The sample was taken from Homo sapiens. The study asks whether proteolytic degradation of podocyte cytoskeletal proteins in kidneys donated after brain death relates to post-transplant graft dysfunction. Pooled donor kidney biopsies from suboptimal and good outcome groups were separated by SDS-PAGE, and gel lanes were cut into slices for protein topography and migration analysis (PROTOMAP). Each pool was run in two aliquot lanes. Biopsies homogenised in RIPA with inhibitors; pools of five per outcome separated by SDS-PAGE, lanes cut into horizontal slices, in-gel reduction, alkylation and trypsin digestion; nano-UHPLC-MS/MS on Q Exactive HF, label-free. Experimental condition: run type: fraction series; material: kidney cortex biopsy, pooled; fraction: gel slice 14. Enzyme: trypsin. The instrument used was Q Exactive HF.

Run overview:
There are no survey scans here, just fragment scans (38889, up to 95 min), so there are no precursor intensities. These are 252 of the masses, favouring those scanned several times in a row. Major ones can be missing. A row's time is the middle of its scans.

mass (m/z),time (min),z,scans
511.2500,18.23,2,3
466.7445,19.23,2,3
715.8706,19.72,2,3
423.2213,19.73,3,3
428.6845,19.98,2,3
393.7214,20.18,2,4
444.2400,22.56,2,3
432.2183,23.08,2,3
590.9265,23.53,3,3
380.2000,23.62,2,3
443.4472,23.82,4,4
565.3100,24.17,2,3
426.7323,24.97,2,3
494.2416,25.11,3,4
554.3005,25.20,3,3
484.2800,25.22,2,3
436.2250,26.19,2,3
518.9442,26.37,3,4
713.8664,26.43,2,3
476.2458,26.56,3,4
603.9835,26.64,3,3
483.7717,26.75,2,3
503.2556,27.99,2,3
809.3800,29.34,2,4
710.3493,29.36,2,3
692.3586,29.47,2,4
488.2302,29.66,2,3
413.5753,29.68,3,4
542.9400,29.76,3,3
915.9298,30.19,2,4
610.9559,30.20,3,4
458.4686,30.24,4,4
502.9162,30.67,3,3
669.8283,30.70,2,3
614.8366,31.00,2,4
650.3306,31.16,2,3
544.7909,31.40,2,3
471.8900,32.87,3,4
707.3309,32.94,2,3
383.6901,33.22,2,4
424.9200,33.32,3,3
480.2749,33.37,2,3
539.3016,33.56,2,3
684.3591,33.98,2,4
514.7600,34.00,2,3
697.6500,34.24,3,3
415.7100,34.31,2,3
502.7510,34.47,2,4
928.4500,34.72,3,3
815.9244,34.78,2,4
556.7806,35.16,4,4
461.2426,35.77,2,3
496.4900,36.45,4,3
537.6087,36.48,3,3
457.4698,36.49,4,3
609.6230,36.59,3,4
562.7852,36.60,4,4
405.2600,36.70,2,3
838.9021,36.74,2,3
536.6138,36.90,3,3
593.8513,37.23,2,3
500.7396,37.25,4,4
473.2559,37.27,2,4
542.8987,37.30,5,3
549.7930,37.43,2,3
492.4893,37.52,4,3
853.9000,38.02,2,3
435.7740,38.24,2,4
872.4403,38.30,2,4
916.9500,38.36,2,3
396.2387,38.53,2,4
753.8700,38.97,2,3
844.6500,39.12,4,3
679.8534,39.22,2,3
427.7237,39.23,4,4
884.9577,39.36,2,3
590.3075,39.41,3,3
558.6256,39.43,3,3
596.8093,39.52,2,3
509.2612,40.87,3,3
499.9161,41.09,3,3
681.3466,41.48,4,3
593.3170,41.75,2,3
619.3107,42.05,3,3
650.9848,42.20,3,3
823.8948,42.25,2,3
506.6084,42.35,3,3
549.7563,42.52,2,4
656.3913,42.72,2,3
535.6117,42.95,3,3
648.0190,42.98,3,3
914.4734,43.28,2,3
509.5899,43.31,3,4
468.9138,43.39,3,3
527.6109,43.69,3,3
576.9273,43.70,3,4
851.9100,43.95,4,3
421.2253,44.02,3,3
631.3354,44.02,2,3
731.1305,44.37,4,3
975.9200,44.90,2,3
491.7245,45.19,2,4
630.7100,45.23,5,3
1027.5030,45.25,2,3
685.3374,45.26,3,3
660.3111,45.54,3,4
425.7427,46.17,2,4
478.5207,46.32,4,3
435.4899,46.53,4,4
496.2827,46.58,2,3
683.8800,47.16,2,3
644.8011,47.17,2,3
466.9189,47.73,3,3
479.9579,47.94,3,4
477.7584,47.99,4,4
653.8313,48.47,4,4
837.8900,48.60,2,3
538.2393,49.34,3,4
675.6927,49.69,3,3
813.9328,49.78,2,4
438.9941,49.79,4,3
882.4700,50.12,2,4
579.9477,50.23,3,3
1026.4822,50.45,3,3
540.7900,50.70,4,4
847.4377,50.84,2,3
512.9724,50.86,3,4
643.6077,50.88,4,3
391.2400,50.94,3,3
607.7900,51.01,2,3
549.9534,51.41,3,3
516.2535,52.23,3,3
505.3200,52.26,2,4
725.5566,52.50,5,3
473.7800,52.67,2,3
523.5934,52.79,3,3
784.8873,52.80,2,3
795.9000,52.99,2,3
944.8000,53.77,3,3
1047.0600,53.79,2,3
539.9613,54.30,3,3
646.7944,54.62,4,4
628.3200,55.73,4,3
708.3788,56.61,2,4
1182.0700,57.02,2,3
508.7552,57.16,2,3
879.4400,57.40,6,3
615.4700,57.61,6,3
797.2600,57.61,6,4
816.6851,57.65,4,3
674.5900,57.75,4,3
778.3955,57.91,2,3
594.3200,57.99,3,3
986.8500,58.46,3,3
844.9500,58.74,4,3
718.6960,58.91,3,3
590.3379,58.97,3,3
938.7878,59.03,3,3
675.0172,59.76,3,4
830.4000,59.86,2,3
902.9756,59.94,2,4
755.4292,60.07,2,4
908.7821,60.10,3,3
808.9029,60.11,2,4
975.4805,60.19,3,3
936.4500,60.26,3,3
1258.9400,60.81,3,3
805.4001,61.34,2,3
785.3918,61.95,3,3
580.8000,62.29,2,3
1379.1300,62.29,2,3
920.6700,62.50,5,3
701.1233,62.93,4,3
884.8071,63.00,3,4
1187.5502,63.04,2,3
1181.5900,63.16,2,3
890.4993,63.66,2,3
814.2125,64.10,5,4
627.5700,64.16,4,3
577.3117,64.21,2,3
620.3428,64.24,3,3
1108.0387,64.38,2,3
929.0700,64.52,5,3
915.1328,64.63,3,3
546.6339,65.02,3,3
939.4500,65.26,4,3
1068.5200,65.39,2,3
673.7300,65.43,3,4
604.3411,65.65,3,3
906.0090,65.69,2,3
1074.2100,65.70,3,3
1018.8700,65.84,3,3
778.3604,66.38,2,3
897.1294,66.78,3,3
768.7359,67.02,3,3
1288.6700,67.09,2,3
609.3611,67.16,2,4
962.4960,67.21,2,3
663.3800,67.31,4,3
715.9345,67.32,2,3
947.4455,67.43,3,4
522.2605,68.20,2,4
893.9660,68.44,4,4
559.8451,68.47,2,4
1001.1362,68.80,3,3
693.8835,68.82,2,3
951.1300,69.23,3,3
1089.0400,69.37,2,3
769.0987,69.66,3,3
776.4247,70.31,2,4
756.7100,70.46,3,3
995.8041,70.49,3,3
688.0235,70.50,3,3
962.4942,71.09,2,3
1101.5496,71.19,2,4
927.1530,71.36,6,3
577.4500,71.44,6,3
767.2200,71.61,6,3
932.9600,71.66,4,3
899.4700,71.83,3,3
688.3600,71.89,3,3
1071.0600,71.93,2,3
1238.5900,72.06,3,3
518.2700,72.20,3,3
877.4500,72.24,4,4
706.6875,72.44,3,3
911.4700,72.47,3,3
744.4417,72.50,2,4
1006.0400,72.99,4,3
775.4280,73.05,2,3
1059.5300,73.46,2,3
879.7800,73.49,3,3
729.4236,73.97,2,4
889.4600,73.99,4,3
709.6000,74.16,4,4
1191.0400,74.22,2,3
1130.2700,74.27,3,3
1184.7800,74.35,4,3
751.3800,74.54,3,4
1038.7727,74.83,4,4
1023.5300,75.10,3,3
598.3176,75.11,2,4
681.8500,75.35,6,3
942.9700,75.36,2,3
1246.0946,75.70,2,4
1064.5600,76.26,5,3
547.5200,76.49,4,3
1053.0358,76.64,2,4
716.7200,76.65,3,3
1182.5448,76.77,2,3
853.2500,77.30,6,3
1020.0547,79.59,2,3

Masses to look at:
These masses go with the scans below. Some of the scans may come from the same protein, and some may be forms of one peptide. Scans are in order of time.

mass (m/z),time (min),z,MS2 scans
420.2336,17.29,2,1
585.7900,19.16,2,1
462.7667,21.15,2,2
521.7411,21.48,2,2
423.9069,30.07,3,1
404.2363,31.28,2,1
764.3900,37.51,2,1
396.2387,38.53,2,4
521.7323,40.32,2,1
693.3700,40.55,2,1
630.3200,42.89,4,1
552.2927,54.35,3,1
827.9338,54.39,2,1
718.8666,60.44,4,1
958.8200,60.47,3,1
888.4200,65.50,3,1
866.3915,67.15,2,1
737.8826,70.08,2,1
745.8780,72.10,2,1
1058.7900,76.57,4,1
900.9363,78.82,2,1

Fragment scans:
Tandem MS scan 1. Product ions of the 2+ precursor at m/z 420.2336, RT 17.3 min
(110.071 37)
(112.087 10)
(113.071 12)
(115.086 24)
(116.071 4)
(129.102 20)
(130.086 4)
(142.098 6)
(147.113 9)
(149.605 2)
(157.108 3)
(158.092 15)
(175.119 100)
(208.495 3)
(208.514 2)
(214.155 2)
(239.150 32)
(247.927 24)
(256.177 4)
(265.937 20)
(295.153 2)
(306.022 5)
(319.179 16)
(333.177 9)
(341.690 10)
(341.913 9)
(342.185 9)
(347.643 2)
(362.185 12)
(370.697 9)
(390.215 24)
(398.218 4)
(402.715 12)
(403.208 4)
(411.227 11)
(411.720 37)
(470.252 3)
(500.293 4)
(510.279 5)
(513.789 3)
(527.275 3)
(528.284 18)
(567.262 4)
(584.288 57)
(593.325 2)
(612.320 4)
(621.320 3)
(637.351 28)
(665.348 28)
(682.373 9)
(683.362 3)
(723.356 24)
Best hit: VRGGGTHR
Certainty: almost certain, 99%
Protein: Large ribosomal subunit protein uL4 (RPL4, P36578)
Assignments:
* 175.119 = y1 +R
* 470.252 = y4 +GTH
* 527.275 = y5 +G
* 584.288 = y6 +G
* 370.697 = y7^2 +R
* 256.177 = b2 +VR
* 528.284 = b6
* 665.348 = b7 +H
* 333.177 = b7^2
* 157.108 = y1-H2O
* 158.092 = y1-NH3
* 295.153 = y2-NH3
* 567.262 = y6-NH3
* 723.356 = y7-NH3
* 362.185 = y7-NH3^2
* 239.150 = b2-NH3
* 510.279 = b6-H2O
* 500.293 = a6
* 637.351 = a7
* 411.227 = precursor-H2O^2
* 411.720 = precursor-NH3^2
* 110.071 = immonium H
* 112.087 = immonium R-NH3

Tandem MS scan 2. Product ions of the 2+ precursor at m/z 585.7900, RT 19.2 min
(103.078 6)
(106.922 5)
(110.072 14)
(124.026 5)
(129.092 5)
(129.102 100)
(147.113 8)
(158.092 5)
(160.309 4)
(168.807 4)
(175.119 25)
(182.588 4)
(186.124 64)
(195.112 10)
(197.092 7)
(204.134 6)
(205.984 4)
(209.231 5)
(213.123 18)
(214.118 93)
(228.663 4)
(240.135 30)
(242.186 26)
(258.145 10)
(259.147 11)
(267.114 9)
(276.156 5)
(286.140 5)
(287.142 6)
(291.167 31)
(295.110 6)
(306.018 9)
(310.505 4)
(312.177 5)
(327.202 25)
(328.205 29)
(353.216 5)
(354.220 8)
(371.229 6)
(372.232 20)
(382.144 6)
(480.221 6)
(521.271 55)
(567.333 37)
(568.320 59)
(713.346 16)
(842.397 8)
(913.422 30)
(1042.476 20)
Best hit: KEAEQLC(cam)HR
Certainty: almost certain, 99%
Protein: DEP domain-containing mTOR-interacting protein (DEPTOR, Q8TB45)
Assignments:
* 175.119 = y1 +R
* 312.177 = y2 +H
* 713.346 = y5 +QLC(cam)
* 842.397 = y6 +E
* 913.422 = y7 +A
* 1042.476 = y8 +E
* 258.145 = b2 +KE
* 158.092 = y1-NH3
* 240.135 = b2-H2O
* 110.072 = immonium H

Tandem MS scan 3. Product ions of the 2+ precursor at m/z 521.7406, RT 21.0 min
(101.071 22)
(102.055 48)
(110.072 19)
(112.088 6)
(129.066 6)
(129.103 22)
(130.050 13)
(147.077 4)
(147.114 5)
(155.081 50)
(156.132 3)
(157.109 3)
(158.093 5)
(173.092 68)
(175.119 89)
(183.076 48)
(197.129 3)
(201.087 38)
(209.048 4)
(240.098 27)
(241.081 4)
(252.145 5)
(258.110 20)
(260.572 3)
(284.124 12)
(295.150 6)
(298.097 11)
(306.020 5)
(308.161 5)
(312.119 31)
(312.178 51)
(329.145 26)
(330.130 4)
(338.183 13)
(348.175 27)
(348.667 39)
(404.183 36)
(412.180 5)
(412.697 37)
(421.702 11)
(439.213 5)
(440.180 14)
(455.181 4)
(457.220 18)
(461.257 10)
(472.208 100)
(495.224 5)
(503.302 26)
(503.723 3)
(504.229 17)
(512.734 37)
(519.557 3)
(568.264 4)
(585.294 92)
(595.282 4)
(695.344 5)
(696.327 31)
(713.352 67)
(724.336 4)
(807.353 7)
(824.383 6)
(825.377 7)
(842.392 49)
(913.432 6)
Compared with scan 2, the neutral mass is about 128.10 Da lighter. The peaks in common include that scan's y1, y2, y5, y6 and y7.
Best hit: EAEQLC(cam)HR
Certainty: almost certain, 99%
Protein: DEP domain-containing mTOR-interacting protein (DEPTOR, Q8TB45)
Assignments:
* 175.119 = y1 +R
* 312.178 = y2 +H
* 472.208 = y3 +C(cam)
* 585.294 = y4 +L
* 713.352 = y5 +Q
* 842.392 = y6 +E
* 421.702 = y6^2
* 913.432 = y7 +A
* 457.220 = y7^2
* 201.087 = b2 +EA
* 330.130 = b3 +E
* 157.109 = y1-H2O
* 158.093 = y1-NH3
* 295.150 = y2-NH3
* 455.181 = y3-NH3
* 568.264 = y4-NH3
* 696.327 = y5-NH3
* 348.667 = y5-NH3^2
* 824.383 = y6-H2O
* 412.697 = y6-H2O^2
* 183.076 = b2-H2O
* 312.119 = b3-H2O
* 440.180 = b4-H2O
* 102.055 = a1
* 173.092 = a2
* 512.734 = precursor-H2O^2
* 240.098 = internal-EQ-H2O
* 258.110 = internal-EQ
* 298.097 = internal-C(cam)H
* 329.145 = internal-AEQ
* 101.071 = immonium Q
* 110.072 = immonium H
* 112.088 = immonium R-NH3

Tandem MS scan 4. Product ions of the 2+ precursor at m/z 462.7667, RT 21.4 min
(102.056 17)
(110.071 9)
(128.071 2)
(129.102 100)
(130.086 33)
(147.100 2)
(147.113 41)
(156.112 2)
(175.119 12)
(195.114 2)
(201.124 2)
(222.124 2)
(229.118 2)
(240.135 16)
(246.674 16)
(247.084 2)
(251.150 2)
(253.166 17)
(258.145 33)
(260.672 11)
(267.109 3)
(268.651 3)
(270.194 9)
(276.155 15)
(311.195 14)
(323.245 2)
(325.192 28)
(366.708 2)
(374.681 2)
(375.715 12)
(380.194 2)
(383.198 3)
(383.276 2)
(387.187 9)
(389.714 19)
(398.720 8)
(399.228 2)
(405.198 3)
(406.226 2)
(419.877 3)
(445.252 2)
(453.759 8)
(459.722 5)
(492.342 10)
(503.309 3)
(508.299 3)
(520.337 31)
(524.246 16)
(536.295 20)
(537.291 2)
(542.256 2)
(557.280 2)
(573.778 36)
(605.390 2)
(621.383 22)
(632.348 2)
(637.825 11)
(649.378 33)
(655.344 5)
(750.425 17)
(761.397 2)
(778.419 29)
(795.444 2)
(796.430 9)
Best hit: LRLHEEK
Certainty: almost certain, 99%
Protein: DEP domain-containing mTOR-interacting protein (DEPTOR, Q8TB45)
Assignments:
* 147.113 = y1 +K
* 276.155 = y2 +E
* 405.198 = y3 +E
* 542.256 = y4 +H
* 655.344 = y5 +L
* 406.226 = y6^2 +R
* 270.194 = b2 +LR
* 383.276 = b3 +L
* 520.337 = b4 +H
* 260.672 = b4^2
* 649.378 = b5 +E
* 325.192 = b5^2
* 778.419 = b6 +E
* 389.714 = b6^2
* 129.102 = y1-H2O
* 130.086 = y1-NH3
* 258.145 = y2-H2O
* 387.187 = y3-H2O
* 524.246 = y4-H2O
* 253.166 = b2-NH3
* 503.309 = b4-NH3
* 632.348 = b5-NH3
* 761.397 = b6-NH3
* 492.342 = a4
* 621.383 = a5
* 750.425 = a6
* 453.759 = precursor-H2O^2
* 251.150 = internal-LH
* 267.109 = internal-HE
* 380.194 = internal-LHE
* 536.295 = internal-RLHE
* 102.056 = immonium E
* 110.071 = immonium H

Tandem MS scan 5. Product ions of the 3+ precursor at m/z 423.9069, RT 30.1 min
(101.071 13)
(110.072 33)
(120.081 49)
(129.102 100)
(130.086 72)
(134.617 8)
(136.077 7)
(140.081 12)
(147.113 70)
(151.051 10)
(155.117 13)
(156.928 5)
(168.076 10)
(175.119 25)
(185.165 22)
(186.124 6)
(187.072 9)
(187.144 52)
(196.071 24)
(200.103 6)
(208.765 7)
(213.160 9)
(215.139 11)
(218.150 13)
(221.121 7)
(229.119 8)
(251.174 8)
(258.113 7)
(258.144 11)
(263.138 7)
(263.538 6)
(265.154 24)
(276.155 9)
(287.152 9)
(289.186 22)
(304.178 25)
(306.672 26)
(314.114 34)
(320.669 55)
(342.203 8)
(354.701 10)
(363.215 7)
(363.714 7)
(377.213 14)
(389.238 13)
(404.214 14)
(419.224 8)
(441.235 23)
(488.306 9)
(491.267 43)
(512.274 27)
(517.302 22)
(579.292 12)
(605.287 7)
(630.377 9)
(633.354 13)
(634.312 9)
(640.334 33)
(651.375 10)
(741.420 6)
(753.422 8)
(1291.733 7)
Best hit: FRHAQLLDAAK
Certainty: almost certain, 99%
Protein: N-acylglucosamine 2-epimerase (RENBP, P51606)
Assignments:
* 147.113 = y1 +K
* 218.150 = y2 +A
* 289.186 = y3 +A
* 404.214 = y4 +D
* 517.302 = y5 +L
* 630.377 = y6 +L
* 304.178 = b2 +FR
* 441.235 = b3 +H
* 221.121 = b3^2
* 512.274 = b4 +A
* 640.334 = b5 +Q
* 320.669 = b5^2
* 753.422 = b6 +L
* 377.213 = b6^2
* 491.267 = b8^2 +LD
* 129.102 = y1-H2O
* 130.086 = y1-NH3
* 741.420 = y7-NH3
* 287.152 = b2-NH3
* 187.072 = internal-DA
* 200.103 = internal-AQ
* 229.119 = internal-LD
* 342.203 = internal-LLD
* 101.071 = immonium Q
* 110.072 = immonium H
* 120.081 = immonium F

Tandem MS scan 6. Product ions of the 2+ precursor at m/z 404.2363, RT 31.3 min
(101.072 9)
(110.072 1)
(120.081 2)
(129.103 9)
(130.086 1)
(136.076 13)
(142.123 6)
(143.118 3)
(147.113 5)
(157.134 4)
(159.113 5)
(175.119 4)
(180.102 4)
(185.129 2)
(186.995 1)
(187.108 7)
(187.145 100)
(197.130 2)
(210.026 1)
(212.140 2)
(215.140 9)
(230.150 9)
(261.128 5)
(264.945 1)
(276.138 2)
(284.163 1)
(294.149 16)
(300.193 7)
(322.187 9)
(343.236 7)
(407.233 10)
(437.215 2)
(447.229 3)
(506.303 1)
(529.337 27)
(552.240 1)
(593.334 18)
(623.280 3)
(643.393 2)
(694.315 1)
Best hit: TISVIM(ox)K
Certainty: almost certain, 99%
Protein: Sulfide:quinone oxidoreductase, mitochondrial (SQOR, Q9Y6N5)
Assignments:
* 147.113 = y1 +K
* 294.149 = y2 +M(ox)
* 407.233 = y3 +I
* 506.303 = y4 +V
* 593.334 = y5 +S
* 215.140 = b2 +TI
* 129.103 = y1-H2O
* 130.086 = y1-NH3
* 230.150 = y2-CH4SO
* 276.138 = y2-H2O
* 343.236 = y3-CH4SO
* 529.337 = y5-CH4SO
* 197.130 = b2-H2O
* 284.163 = b3-H2O
* 187.145 = a2
* 159.113 = internal-SV-CO
* 187.108 = internal-SV
* 261.128 = internal-IM(ox)
* 300.193 = internal-ISV
* 447.229 = internal-SVIM(ox)

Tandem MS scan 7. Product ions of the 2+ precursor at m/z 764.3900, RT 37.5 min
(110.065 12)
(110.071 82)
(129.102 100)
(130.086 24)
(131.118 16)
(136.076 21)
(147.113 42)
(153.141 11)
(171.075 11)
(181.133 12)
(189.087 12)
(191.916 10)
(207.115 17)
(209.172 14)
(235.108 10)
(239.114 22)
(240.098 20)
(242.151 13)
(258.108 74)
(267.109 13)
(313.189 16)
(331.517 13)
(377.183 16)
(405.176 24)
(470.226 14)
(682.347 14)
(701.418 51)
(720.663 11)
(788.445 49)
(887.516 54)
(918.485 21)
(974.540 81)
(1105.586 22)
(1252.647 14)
Best hit: STSFMSVSPSKEIK
Certainty: almost certain, 99%
Protein: DEP domain-containing mTOR-interacting protein (DEPTOR, Q8TB45)
Assignments:
* 147.113 = y1 +K
* 701.418 = y6
* 788.445 = y7 +S
* 887.516 = y8 +V
* 974.540 = y9 +S
* 1105.586 = y10 +M
* 1252.647 = y11 +F
* 189.087 = b2 +ST
* 129.102 = y1-H2O
* 130.086 = y1-NH3
* 171.075 = b2-H2O
* 258.108 = b3-H2O
* 405.176 = b4-H2O
* 235.108 = internal-SF

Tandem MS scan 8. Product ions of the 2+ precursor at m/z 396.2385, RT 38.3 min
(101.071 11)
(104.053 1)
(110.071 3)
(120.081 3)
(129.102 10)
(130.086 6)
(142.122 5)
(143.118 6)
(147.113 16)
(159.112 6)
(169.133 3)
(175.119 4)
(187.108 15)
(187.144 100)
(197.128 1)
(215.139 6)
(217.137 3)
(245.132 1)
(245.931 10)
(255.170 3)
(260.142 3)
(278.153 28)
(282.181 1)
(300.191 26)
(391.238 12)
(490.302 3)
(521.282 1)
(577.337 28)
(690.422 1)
Compared with scan 6, the neutral mass is about 16.00 Da lighter. Shared peaks include that scan's b2 and y1. Shifted by that mass: that scan's y2 to 278.153, y3 to 391.238, y4 to 490.302, y5 to 577.337.
Best hit: TISVIMK
Certainty: almost certain, 99%
Protein: Sulfide:quinone oxidoreductase, mitochondrial (SQOR, Q9Y6N5)
Assignments:
* 147.113 = y1 +K
* 278.153 = y2 +M
* 391.238 = y3 +I
* 490.302 = y4 +V
* 577.337 = y5 +S
* 690.422 = y6 +I
* 215.139 = b2 +TI
* 129.102 = y1-H2O
* 130.086 = y1-NH3
* 260.142 = y2-H2O
* 197.128 = b2-H2O
* 187.144 = a2
* 159.112 = internal-SV-CO
* 187.108 = internal-SV
* 217.137 = internal-IM-CO
* 245.132 = internal-IM
* 282.181 = internal-ISV-H2O
* 300.191 = internal-ISV
* 104.053 = immonium M

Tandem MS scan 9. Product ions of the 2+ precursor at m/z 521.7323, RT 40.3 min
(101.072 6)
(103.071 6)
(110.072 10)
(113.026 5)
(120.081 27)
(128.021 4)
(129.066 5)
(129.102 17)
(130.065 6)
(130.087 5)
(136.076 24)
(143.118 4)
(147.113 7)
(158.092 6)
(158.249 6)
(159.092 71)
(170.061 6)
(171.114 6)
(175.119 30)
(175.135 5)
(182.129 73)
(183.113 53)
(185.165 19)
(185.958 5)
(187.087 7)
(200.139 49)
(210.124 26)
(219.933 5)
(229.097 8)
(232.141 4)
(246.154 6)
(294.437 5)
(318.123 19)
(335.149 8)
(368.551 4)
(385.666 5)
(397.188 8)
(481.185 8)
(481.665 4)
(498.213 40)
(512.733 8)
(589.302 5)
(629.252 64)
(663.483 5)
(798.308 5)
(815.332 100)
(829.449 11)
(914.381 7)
Best hit: QVWMYC(cam)R
Certainty: almost certain, 99%
Protein: N-acylglucosamine 2-epimerase (RENBP, P51606)
Assignments:
* 175.119 = y1 +R
* 335.149 = y2 +C(cam)
* 498.213 = y3 +Y
* 629.252 = y4 +M
* 815.332 = y5 +W
* 158.092 = y1-NH3
* 318.123 = y2-NH3
* 481.185 = y3-NH3
* 798.308 = y5-NH3
* 210.124 = b2-H2O
* 397.188 = b3-NH3
* 101.072 = a1
* 200.139 = a2
* 512.733 = precursor-H2O^2
* 136.076 = immonium Y
* 159.092 = immonium W

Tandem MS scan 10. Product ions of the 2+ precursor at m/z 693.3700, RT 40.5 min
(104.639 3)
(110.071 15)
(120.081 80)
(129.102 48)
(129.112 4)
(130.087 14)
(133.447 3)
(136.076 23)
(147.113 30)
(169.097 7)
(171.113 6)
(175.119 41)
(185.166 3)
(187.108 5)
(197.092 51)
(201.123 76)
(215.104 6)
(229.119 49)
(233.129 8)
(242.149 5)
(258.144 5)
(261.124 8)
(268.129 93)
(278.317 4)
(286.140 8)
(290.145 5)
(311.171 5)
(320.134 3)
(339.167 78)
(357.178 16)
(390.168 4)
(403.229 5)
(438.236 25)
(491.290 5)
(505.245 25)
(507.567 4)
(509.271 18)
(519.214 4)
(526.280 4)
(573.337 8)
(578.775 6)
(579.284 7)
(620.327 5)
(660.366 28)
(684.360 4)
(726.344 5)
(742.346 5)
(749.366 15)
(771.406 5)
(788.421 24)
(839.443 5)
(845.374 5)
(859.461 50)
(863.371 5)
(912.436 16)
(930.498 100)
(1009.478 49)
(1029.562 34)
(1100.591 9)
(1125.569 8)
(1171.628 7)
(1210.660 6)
Best hit: (ac)-TAAAVAAQSGILDR
Certainty: about even, 45%
Protein: Sulfide:quinone oxidoreductase, mitochondrial (SQOR, Q9Y6N5), if the peptide is right
Assignments:
* 175.119 = y1 +R
* 290.145 = y2 +D
* 403.229 = y3 +L
* 573.337 = y5 +GI
* 660.366 = y6 +S
* 788.421 = y7 +Q
* 859.461 = y8 +A
* 930.498 = y9 +A
* 1029.562 = y10 +V
* 1100.591 = y11 +A
* 1171.628 = y12 +A
* 215.104 = b2 +(ac)-TA
* 286.140 = b3 +A
* 357.178 = b4 +A
* 771.406 = y7-NH3
* 197.092 = b2-H2O
* 268.129 = b3-H2O
* 339.167 = b4-H2O
* 438.236 = b5-H2O
* 509.271 = b6-H2O
* 187.108 = a2
* 258.144 = a3
* 684.360 = precursor-H2O^2
* 171.113 = internal-AV
* 201.123 = internal-LD-CO
* 229.119 = internal-LD
* 242.149 = internal-AAV
* 129.112 = immonium R

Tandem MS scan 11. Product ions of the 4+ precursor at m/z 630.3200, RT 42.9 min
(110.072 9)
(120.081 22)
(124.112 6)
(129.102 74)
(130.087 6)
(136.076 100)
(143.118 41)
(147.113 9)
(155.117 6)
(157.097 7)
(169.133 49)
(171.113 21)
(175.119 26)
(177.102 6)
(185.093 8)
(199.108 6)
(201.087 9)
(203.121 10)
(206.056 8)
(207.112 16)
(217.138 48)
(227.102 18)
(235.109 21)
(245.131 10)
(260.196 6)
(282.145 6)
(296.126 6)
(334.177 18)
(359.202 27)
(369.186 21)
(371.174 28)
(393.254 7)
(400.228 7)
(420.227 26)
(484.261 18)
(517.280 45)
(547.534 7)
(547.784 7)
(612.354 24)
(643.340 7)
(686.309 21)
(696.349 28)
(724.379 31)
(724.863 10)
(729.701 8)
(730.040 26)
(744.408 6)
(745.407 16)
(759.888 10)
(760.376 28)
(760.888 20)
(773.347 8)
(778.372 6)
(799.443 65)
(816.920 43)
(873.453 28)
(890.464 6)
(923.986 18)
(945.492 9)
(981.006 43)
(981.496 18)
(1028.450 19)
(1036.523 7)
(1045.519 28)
Best hit: LMSPENTLLQPREEEGVKYER
Certainty: almost certain, 99%
Protein: DEP domain-containing mTOR-interacting protein (DEPTOR, Q8TB45)
Assignments:
* 175.119 = y1 +R
* 199.108 = y4^3 +KYE
* 696.349 = y11^2
* 760.376 = y12^2 +Q
* 816.920 = y13^2 +L
* 873.453 = y14^2 +L
* 923.986 = y15^2 +T
* 981.006 = y16^2 +N
* 1045.519 = y17^2 +E
* 729.701 = y18^3 +P
* 245.131 = b2 +LM
* 773.347 = b7
* 1036.523 = y17-H2O^2
* 981.496 = b9-H2O
* 217.138 = a2
* 136.076 = immonium Y

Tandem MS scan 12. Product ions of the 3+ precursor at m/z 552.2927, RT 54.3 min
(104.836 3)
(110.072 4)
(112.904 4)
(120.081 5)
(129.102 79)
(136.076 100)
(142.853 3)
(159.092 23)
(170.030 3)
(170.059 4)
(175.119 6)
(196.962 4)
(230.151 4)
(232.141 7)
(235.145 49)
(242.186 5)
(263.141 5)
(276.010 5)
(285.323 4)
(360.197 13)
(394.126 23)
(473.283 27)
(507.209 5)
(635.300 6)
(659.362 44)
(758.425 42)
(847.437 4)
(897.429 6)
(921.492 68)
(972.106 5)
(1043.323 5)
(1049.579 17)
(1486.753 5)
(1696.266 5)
Best hit: VYDDLKYVWLQGR
Certainty: almost certain, 99%
Protein: N-acylglucosamine 2-epimerase (RENBP, P51606)
Assignments:
* 175.119 = y1 +R
* 232.141 = y2 +G
* 360.197 = y3 +Q
* 473.283 = y4 +L
* 659.362 = y5 +W
* 758.425 = y6 +V
* 921.492 = y7 +Y
* 1049.579 = y8 +K
* 263.141 = b2 +VY
* 897.429 = b7
* 235.145 = a2
* 242.186 = internal-LK
* 394.126 = internal-YDD
* 507.209 = internal-YDDL
* 136.076 = immonium Y
* 159.092 = immonium W

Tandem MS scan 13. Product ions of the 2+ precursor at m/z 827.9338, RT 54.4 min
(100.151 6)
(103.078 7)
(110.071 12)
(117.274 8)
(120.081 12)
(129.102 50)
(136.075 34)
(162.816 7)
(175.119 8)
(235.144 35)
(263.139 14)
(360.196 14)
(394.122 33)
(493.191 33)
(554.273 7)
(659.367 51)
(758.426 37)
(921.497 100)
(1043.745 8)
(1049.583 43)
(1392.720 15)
Same neutral mass as scan 12, in a different charge state and at about the same time. Recurring here: that scan's b2, y1, y3, y5, y6, y7 and y8.
Best hit: VYDDLKYVWLQGR
Certainty: almost certain, 99%
Protein: N-acylglucosamine 2-epimerase (RENBP, P51606)
Assignments:
* 175.119 = y1 +R
* 360.196 = y3 +QG
* 659.367 = y5 +WL
* 758.426 = y6 +V
* 921.497 = y7 +Y
* 1049.583 = y8 +K
* 1392.720 = y11 +DDL
* 263.139 = b2 +VY
* 493.191 = b4 +DD
* 235.144 = a2
* 394.122 = internal-YDD
* 136.075 = immonium Y

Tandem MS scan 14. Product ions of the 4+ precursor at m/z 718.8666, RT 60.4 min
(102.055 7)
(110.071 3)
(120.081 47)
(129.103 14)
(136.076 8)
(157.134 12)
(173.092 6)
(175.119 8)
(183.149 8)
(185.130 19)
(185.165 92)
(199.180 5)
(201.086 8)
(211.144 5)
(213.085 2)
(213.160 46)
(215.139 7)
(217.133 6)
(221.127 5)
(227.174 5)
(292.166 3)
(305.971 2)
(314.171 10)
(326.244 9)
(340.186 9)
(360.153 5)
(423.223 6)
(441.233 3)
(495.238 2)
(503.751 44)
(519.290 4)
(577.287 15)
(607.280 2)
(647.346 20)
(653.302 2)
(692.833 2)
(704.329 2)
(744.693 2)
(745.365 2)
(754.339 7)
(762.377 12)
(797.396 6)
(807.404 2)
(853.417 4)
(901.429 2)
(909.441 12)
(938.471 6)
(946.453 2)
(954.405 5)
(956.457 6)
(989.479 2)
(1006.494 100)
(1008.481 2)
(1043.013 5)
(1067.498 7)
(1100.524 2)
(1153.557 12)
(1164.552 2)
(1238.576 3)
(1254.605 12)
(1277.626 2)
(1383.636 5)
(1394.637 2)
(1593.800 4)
Best hit: VILAEFDYKAEPLETFPFDQSKER
Certainty: almost certain, 99%
Protein: Sulfide:quinone oxidoreductase, mitochondrial (SQOR, Q9Y6N5)
Assignments:
* 175.119 = y1 +R
* 519.290 = y4 +SKE
* 647.346 = y5 +Q
* 762.377 = y6 +D
* 909.441 = y7 +F
* 1006.494 = y8 +P
* 503.751 = y8^2
* 1153.557 = y9 +F
* 577.287 = y9^2
* 1254.605 = y10 +T
* 1383.636 = y11 +E
* 1593.800 = y13 +PL
* 797.396 = y13^2
* 1043.013 = y17^2
* 1100.524 = y18^2 +D
* 1238.576 = y20^2 +EF
* 213.160 = b2 +VI
* 326.244 = b3 +L
* 989.479 = y8-NH3
* 495.238 = y8-NH3^2
* 853.417 = y14-NH3^2
* 185.165 = a2
* 157.134 = internal-LA-CO
* 173.092 = internal-AE-CO
* 183.149 = internal-PL-CO
* 185.130 = internal-LA
* 199.180 = internal-IL-CO
* 201.086 = internal-AE
* 211.144 = internal-PL
* 227.174 = internal-IL
* 292.166 = internal-YK
* 314.171 = internal-LAE
* 340.186 = internal-EPL
* 360.153 = internal-PFD
* 441.233 = internal-PLET
* 102.055 = immonium E
* 120.081 = immonium F
* 136.076 = immonium Y

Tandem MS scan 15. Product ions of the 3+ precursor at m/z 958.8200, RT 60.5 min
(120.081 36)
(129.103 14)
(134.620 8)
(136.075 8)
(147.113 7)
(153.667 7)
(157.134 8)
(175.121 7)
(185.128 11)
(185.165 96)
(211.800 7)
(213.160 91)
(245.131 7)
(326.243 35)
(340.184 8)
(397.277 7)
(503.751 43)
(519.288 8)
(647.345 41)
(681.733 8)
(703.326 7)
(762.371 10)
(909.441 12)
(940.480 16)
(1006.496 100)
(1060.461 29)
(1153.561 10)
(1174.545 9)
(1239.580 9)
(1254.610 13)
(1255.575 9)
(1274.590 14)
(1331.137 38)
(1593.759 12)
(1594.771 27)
Best hit: VILAEFDYKAEPLETFPFDQSKER with an M+2 precursor
Certainty: almost certain, 99%
Protein: Sulfide:quinone oxidoreductase, mitochondrial (SQOR, Q9Y6N5)
Assignments:
* 175.121 = y1 +R
* 519.288 = y4 +SKE
* 647.345 = y5 +Q
* 762.371 = y6 +D
* 909.441 = y7 +F
* 1006.496 = y8 +P
* 503.751 = y8^2
* 1153.561 = y9 +F
* 1254.610 = y10 +T
* 213.160 = b2 +VI
* 326.243 = b3 +L
* 397.277 = b4 +A
* 185.165 = a2
* 157.134 = internal-LA-CO
* 185.128 = internal-LA
* 340.184 = internal-EPL
* 120.081 = immonium F
* 136.075 = immonium Y

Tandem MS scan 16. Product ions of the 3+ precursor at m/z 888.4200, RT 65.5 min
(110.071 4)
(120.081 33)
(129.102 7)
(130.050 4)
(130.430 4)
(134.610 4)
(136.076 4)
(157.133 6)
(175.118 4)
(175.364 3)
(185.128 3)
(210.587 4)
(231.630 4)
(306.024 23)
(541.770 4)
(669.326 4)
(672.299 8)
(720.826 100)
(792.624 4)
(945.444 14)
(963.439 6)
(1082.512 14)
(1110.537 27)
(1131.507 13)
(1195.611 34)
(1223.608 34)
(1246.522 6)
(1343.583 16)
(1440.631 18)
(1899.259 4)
Best hit: FENDRTISFIPPDGEFELMSYR
Certainty: highly likely, 90%
Protein: AP-1 complex subunit mu-1 (AP1M1, Q9BXS5)
Assignments:
* 175.118 = y1 +R
* 669.326 = y5
* 945.444 = y7 +FE
* 1131.507 = y9 +GE
* 1246.522 = y10 +D
* 1343.583 = y11 +P
* 672.299 = y11^2
* 1440.631 = y12 +P
* 720.826 = y12^2
* 963.439 = b8
* 1110.537 = b9 +F
* 1223.608 = b10 +I
* 1082.512 = a9
* 120.081 = immonium F
* 136.076 = immonium Y

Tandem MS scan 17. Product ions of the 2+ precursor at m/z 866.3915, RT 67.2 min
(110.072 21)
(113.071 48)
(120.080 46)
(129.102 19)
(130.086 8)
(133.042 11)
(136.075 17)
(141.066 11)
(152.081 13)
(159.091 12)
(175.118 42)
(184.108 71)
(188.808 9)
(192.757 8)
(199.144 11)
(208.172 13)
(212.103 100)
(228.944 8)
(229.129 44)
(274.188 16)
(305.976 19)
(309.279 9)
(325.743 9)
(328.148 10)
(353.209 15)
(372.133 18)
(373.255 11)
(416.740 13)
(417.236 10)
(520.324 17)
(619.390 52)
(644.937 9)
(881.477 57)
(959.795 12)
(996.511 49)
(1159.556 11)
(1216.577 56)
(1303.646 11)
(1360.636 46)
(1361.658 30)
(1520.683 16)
Best hit: (+26)-NAC(cam)GSGYDFDVFVVR
Certainty: highly likely, 85%
Protein: NADH dehydrogenase [ubiquinone] flavoprotein 1, mitochondrial (NDUFV1, P49821)
Assignments:
* 175.118 = y1 +R
* 274.188 = y2 +V
* 373.255 = y3 +V
* 520.324 = y4 +F
* 619.390 = y5 +V
* 881.477 = y7 +FD
* 996.511 = y8 +D
* 1159.556 = y9 +Y
* 1216.577 = y10 +G
* 1303.646 = y11 +S
* 1360.636 = y12 +G
* 1520.683 = y13 +C(cam)
* 141.066 = b1 +(+26)-N
* 212.103 = b2 +A
* 372.133 = b3 +C(cam)
* 113.071 = a1
* 184.108 = a2
* 199.144 = internal-VV
* 120.080 = immonium F
* 133.042 = immonium C(cam)
* 136.075 = immonium Y

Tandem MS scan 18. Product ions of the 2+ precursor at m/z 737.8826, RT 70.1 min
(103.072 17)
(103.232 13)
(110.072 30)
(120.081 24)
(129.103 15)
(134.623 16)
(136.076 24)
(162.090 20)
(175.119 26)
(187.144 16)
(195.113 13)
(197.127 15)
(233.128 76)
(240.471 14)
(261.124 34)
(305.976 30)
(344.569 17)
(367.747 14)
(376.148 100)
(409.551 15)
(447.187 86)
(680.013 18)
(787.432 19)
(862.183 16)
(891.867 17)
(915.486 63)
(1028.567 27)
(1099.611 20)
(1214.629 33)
Best hit: (+26)-YADALQEIIQER
Certainty: highly likely, 85%
Protein: Sulfide:quinone oxidoreductase, mitochondrial (SQOR, Q9Y6N5)
Assignments:
* 175.119 = y1 +R
* 787.432 = y6
* 915.486 = y7 +Q
* 1028.567 = y8 +L
* 1099.611 = y9 +A
* 1214.629 = y10 +D
* 261.124 = b2 +(+26)-YA
* 376.148 = b3 +D
* 447.187 = b4 +A
* 162.090 = a1
* 233.128 = a2
* 136.076 = immonium Y

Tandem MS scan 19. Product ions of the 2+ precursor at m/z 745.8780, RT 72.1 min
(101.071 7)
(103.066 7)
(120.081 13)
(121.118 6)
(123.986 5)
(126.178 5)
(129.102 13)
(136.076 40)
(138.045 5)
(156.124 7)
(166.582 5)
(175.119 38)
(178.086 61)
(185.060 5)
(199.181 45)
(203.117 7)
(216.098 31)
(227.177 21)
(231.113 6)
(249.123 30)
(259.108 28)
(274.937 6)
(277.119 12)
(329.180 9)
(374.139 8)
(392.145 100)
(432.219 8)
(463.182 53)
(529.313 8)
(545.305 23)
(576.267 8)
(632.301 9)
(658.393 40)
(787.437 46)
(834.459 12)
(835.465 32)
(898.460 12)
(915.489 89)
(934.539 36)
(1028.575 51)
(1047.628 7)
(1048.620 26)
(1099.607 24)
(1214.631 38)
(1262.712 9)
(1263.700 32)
Relative to scan 18, the neutral mass is about 15.99 Da heavier. The peaks in common include scan 18's y1, y6, y7, y8, y9 and y10. Moved by the same mass: scan 18's b2 to 277.119, b3 to 392.145, b4 to 463.182.
Best hit: (ac)-YADALQEIIQER
Certainty: highly likely, 85%
Protein: Sulfide:quinone oxidoreductase, mitochondrial (SQOR, Q9Y6N5)
Assignments:
* 175.119 = y1 +R
* 432.219 = y3 +QE
* 545.305 = y4 +I
* 658.393 = y5 +I
* 787.437 = y6 +E
* 915.489 = y7 +Q
* 1028.575 = y8 +L
* 1099.607 = y9 +A
* 1214.631 = y10 +D
* 277.119 = b2 +(ac)-YA
* 392.145 = b3 +D
* 463.182 = b4 +A
* 576.267 = b5 +L
* 898.460 = y7-NH3
* 259.108 = b2-H2O
* 374.139 = b3-H2O
* 178.086 = a1
* 249.123 = a2
* 199.181 = internal-II-CO
* 227.177 = internal-II
* 101.071 = immonium Q
* 136.076 = immonium Y

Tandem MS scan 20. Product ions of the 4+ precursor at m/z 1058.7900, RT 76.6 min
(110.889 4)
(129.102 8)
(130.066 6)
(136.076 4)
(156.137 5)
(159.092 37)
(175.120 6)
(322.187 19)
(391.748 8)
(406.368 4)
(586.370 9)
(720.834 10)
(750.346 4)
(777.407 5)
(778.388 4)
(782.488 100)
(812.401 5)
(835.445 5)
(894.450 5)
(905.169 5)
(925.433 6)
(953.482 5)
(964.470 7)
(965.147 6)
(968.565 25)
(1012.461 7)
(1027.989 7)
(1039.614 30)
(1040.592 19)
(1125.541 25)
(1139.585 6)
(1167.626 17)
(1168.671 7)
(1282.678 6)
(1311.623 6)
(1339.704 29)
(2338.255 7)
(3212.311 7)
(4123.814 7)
Best hit: GDARPAEIDSLWEISKQIEGHTIC(cam)ALGDGAAWPVQGLIR with an M+2 precursor
Certainty: more likely than not, 80%
Close rivals: GDARPAEIDSLWEISKQ(deam)IEGHTIC(cam)ALGDGAAWPVQGLIR with an M+1 precursor, less likely, 10%
Deamidation and a 13C precursor both add about 1 Da.
Protein: NADH dehydrogenase [ubiquinone] flavoprotein 1, mitochondrial (NDUFV1, P49821)
Assignments under the best match:
* 175.120 = y1 +R
* 586.370 = y5
* 782.488 = y7 +PV
* 391.748 = y7^2
* 968.565 = y8 +W
* 1039.614 = y9 +A
* 1282.678 = y12 +DGA
* 1339.704 = y13 +G
* 1167.626 = y22^2
* 925.433 = b9
* 1012.461 = b10 +S
* 1125.541 = b11 +L
* 1311.623 = b12 +W
* 720.834 = b13^2 +E
* 778.388 = b21^3
* 964.470 = b26^3
* 812.401 = b15-NH3^2
* 159.092 = immonium W

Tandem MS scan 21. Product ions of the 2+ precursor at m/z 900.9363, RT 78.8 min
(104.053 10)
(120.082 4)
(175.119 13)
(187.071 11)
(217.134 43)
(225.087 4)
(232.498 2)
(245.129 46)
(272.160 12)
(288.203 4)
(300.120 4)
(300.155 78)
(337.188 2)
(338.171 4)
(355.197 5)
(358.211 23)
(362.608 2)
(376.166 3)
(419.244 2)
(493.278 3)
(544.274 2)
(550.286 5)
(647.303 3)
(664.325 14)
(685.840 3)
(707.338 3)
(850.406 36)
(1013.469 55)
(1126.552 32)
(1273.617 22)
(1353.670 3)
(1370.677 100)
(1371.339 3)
Best hit: ADLMPFLYWNMMLR
Certainty: almost certain, 99%
Protein: Sulfide:quinone oxidoreductase, mitochondrial (SQOR, Q9Y6N5)
Assignments:
* 175.119 = y1 +R
* 288.203 = y2 +L
* 419.244 = y3 +M
* 550.286 = y4 +M
* 664.325 = y5 +N
* 850.406 = y6 +W
* 1013.469 = y7 +Y
* 1126.552 = y8 +L
* 1273.617 = y9 +F
* 1370.677 = y10 +P
* 685.840 = y10^2
* 187.071 = b2 +AD
* 300.155 = b3 +L
* 647.303 = y5-NH3
* 272.160 = a3
* 217.134 = internal-PF-CO
* 245.129 = internal-PF
* 358.211 = internal-PFL
* 376.166 = internal-MPF
* 104.053 = immonium M
* 120.082 = immonium F

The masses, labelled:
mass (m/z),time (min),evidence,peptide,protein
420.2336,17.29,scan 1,VRGGGTHR,RPL4
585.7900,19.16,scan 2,KEAEQLC(cam)HR,DEPTOR
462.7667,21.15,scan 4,LRLHEEK,DEPTOR
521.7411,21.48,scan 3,EAEQLC(cam)HR,DEPTOR
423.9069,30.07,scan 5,FRHAQLLDAAK,RENBP
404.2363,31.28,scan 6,TISVIM(ox)K,SQOR
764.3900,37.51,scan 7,STSFMSVSPSKEIK,DEPTOR
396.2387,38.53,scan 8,TISVIMK,SQOR
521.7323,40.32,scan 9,QVWMYC(cam)R,RENBP
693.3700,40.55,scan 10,(ac)-TAAAVAAQSGILDR (only a guess),"SQOR, if the peptide is right"
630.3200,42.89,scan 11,LMSPENTLLQPREEEGVKYER,DEPTOR
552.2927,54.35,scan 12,VYDDLKYVWLQGR,RENBP
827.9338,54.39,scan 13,VYDDLKYVWLQGR,RENBP
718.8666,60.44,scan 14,VILAEFDYKAEPLETFPFDQSKER,SQOR
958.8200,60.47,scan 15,VILAEFDYKAEPLETFPFDQSKER with an M+2 precursor,SQOR
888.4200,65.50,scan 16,FENDRTISFIPPDGEFELMSYR,AP1M1
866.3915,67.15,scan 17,(+26)-NAC(cam)GSGYDFDVFVVR,NDUFV1
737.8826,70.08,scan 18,(+26)-YADALQEIIQER,SQOR
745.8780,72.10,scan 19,(ac)-YADALQEIIQER,SQOR
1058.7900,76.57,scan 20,GDARPAEIDSLWEISKQIEGHTIC(cam)ALGDGAAWPVQGLIR with an M+2 precursor (uncertain),NDUFV1
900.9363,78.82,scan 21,ADLMPFLYWNMMLR,SQOR

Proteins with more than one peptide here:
- Scans 2, 3, 4, 7 and 11: 5 peptides of DEP domain-containing mTOR-interacting protein (DEPTOR, Q8TB45). These scans cover residues 42-48, 143-163, 184-192 and 258-271 of its 409 residues.
- Scans 5, 9, 12 and 13: 3 peptides of N-acylglucosamine 2-epimerase (RENBP, P51606). These scans cover residues 58-77 and 85-95 of its 427 residues.
- Scans 6, 8, 14, 15, 18, 19 and 21: 4 peptides of Sulfide:quinone oxidoreductase, mitochondrial (SQOR, Q9Y6N5). These scans cover residues 242-253, 359-365, 388-411 and 419-432 of its 450 residues. Scan 10 may belong here too.
- Scans 17 and 20: 2 peptides of NADH dehydrogenase [ubiquinone] flavoprotein 1, mitochondrial (NDUFV1, P49821). These scans cover residues 185-199 and 402-440 of its 464 residues.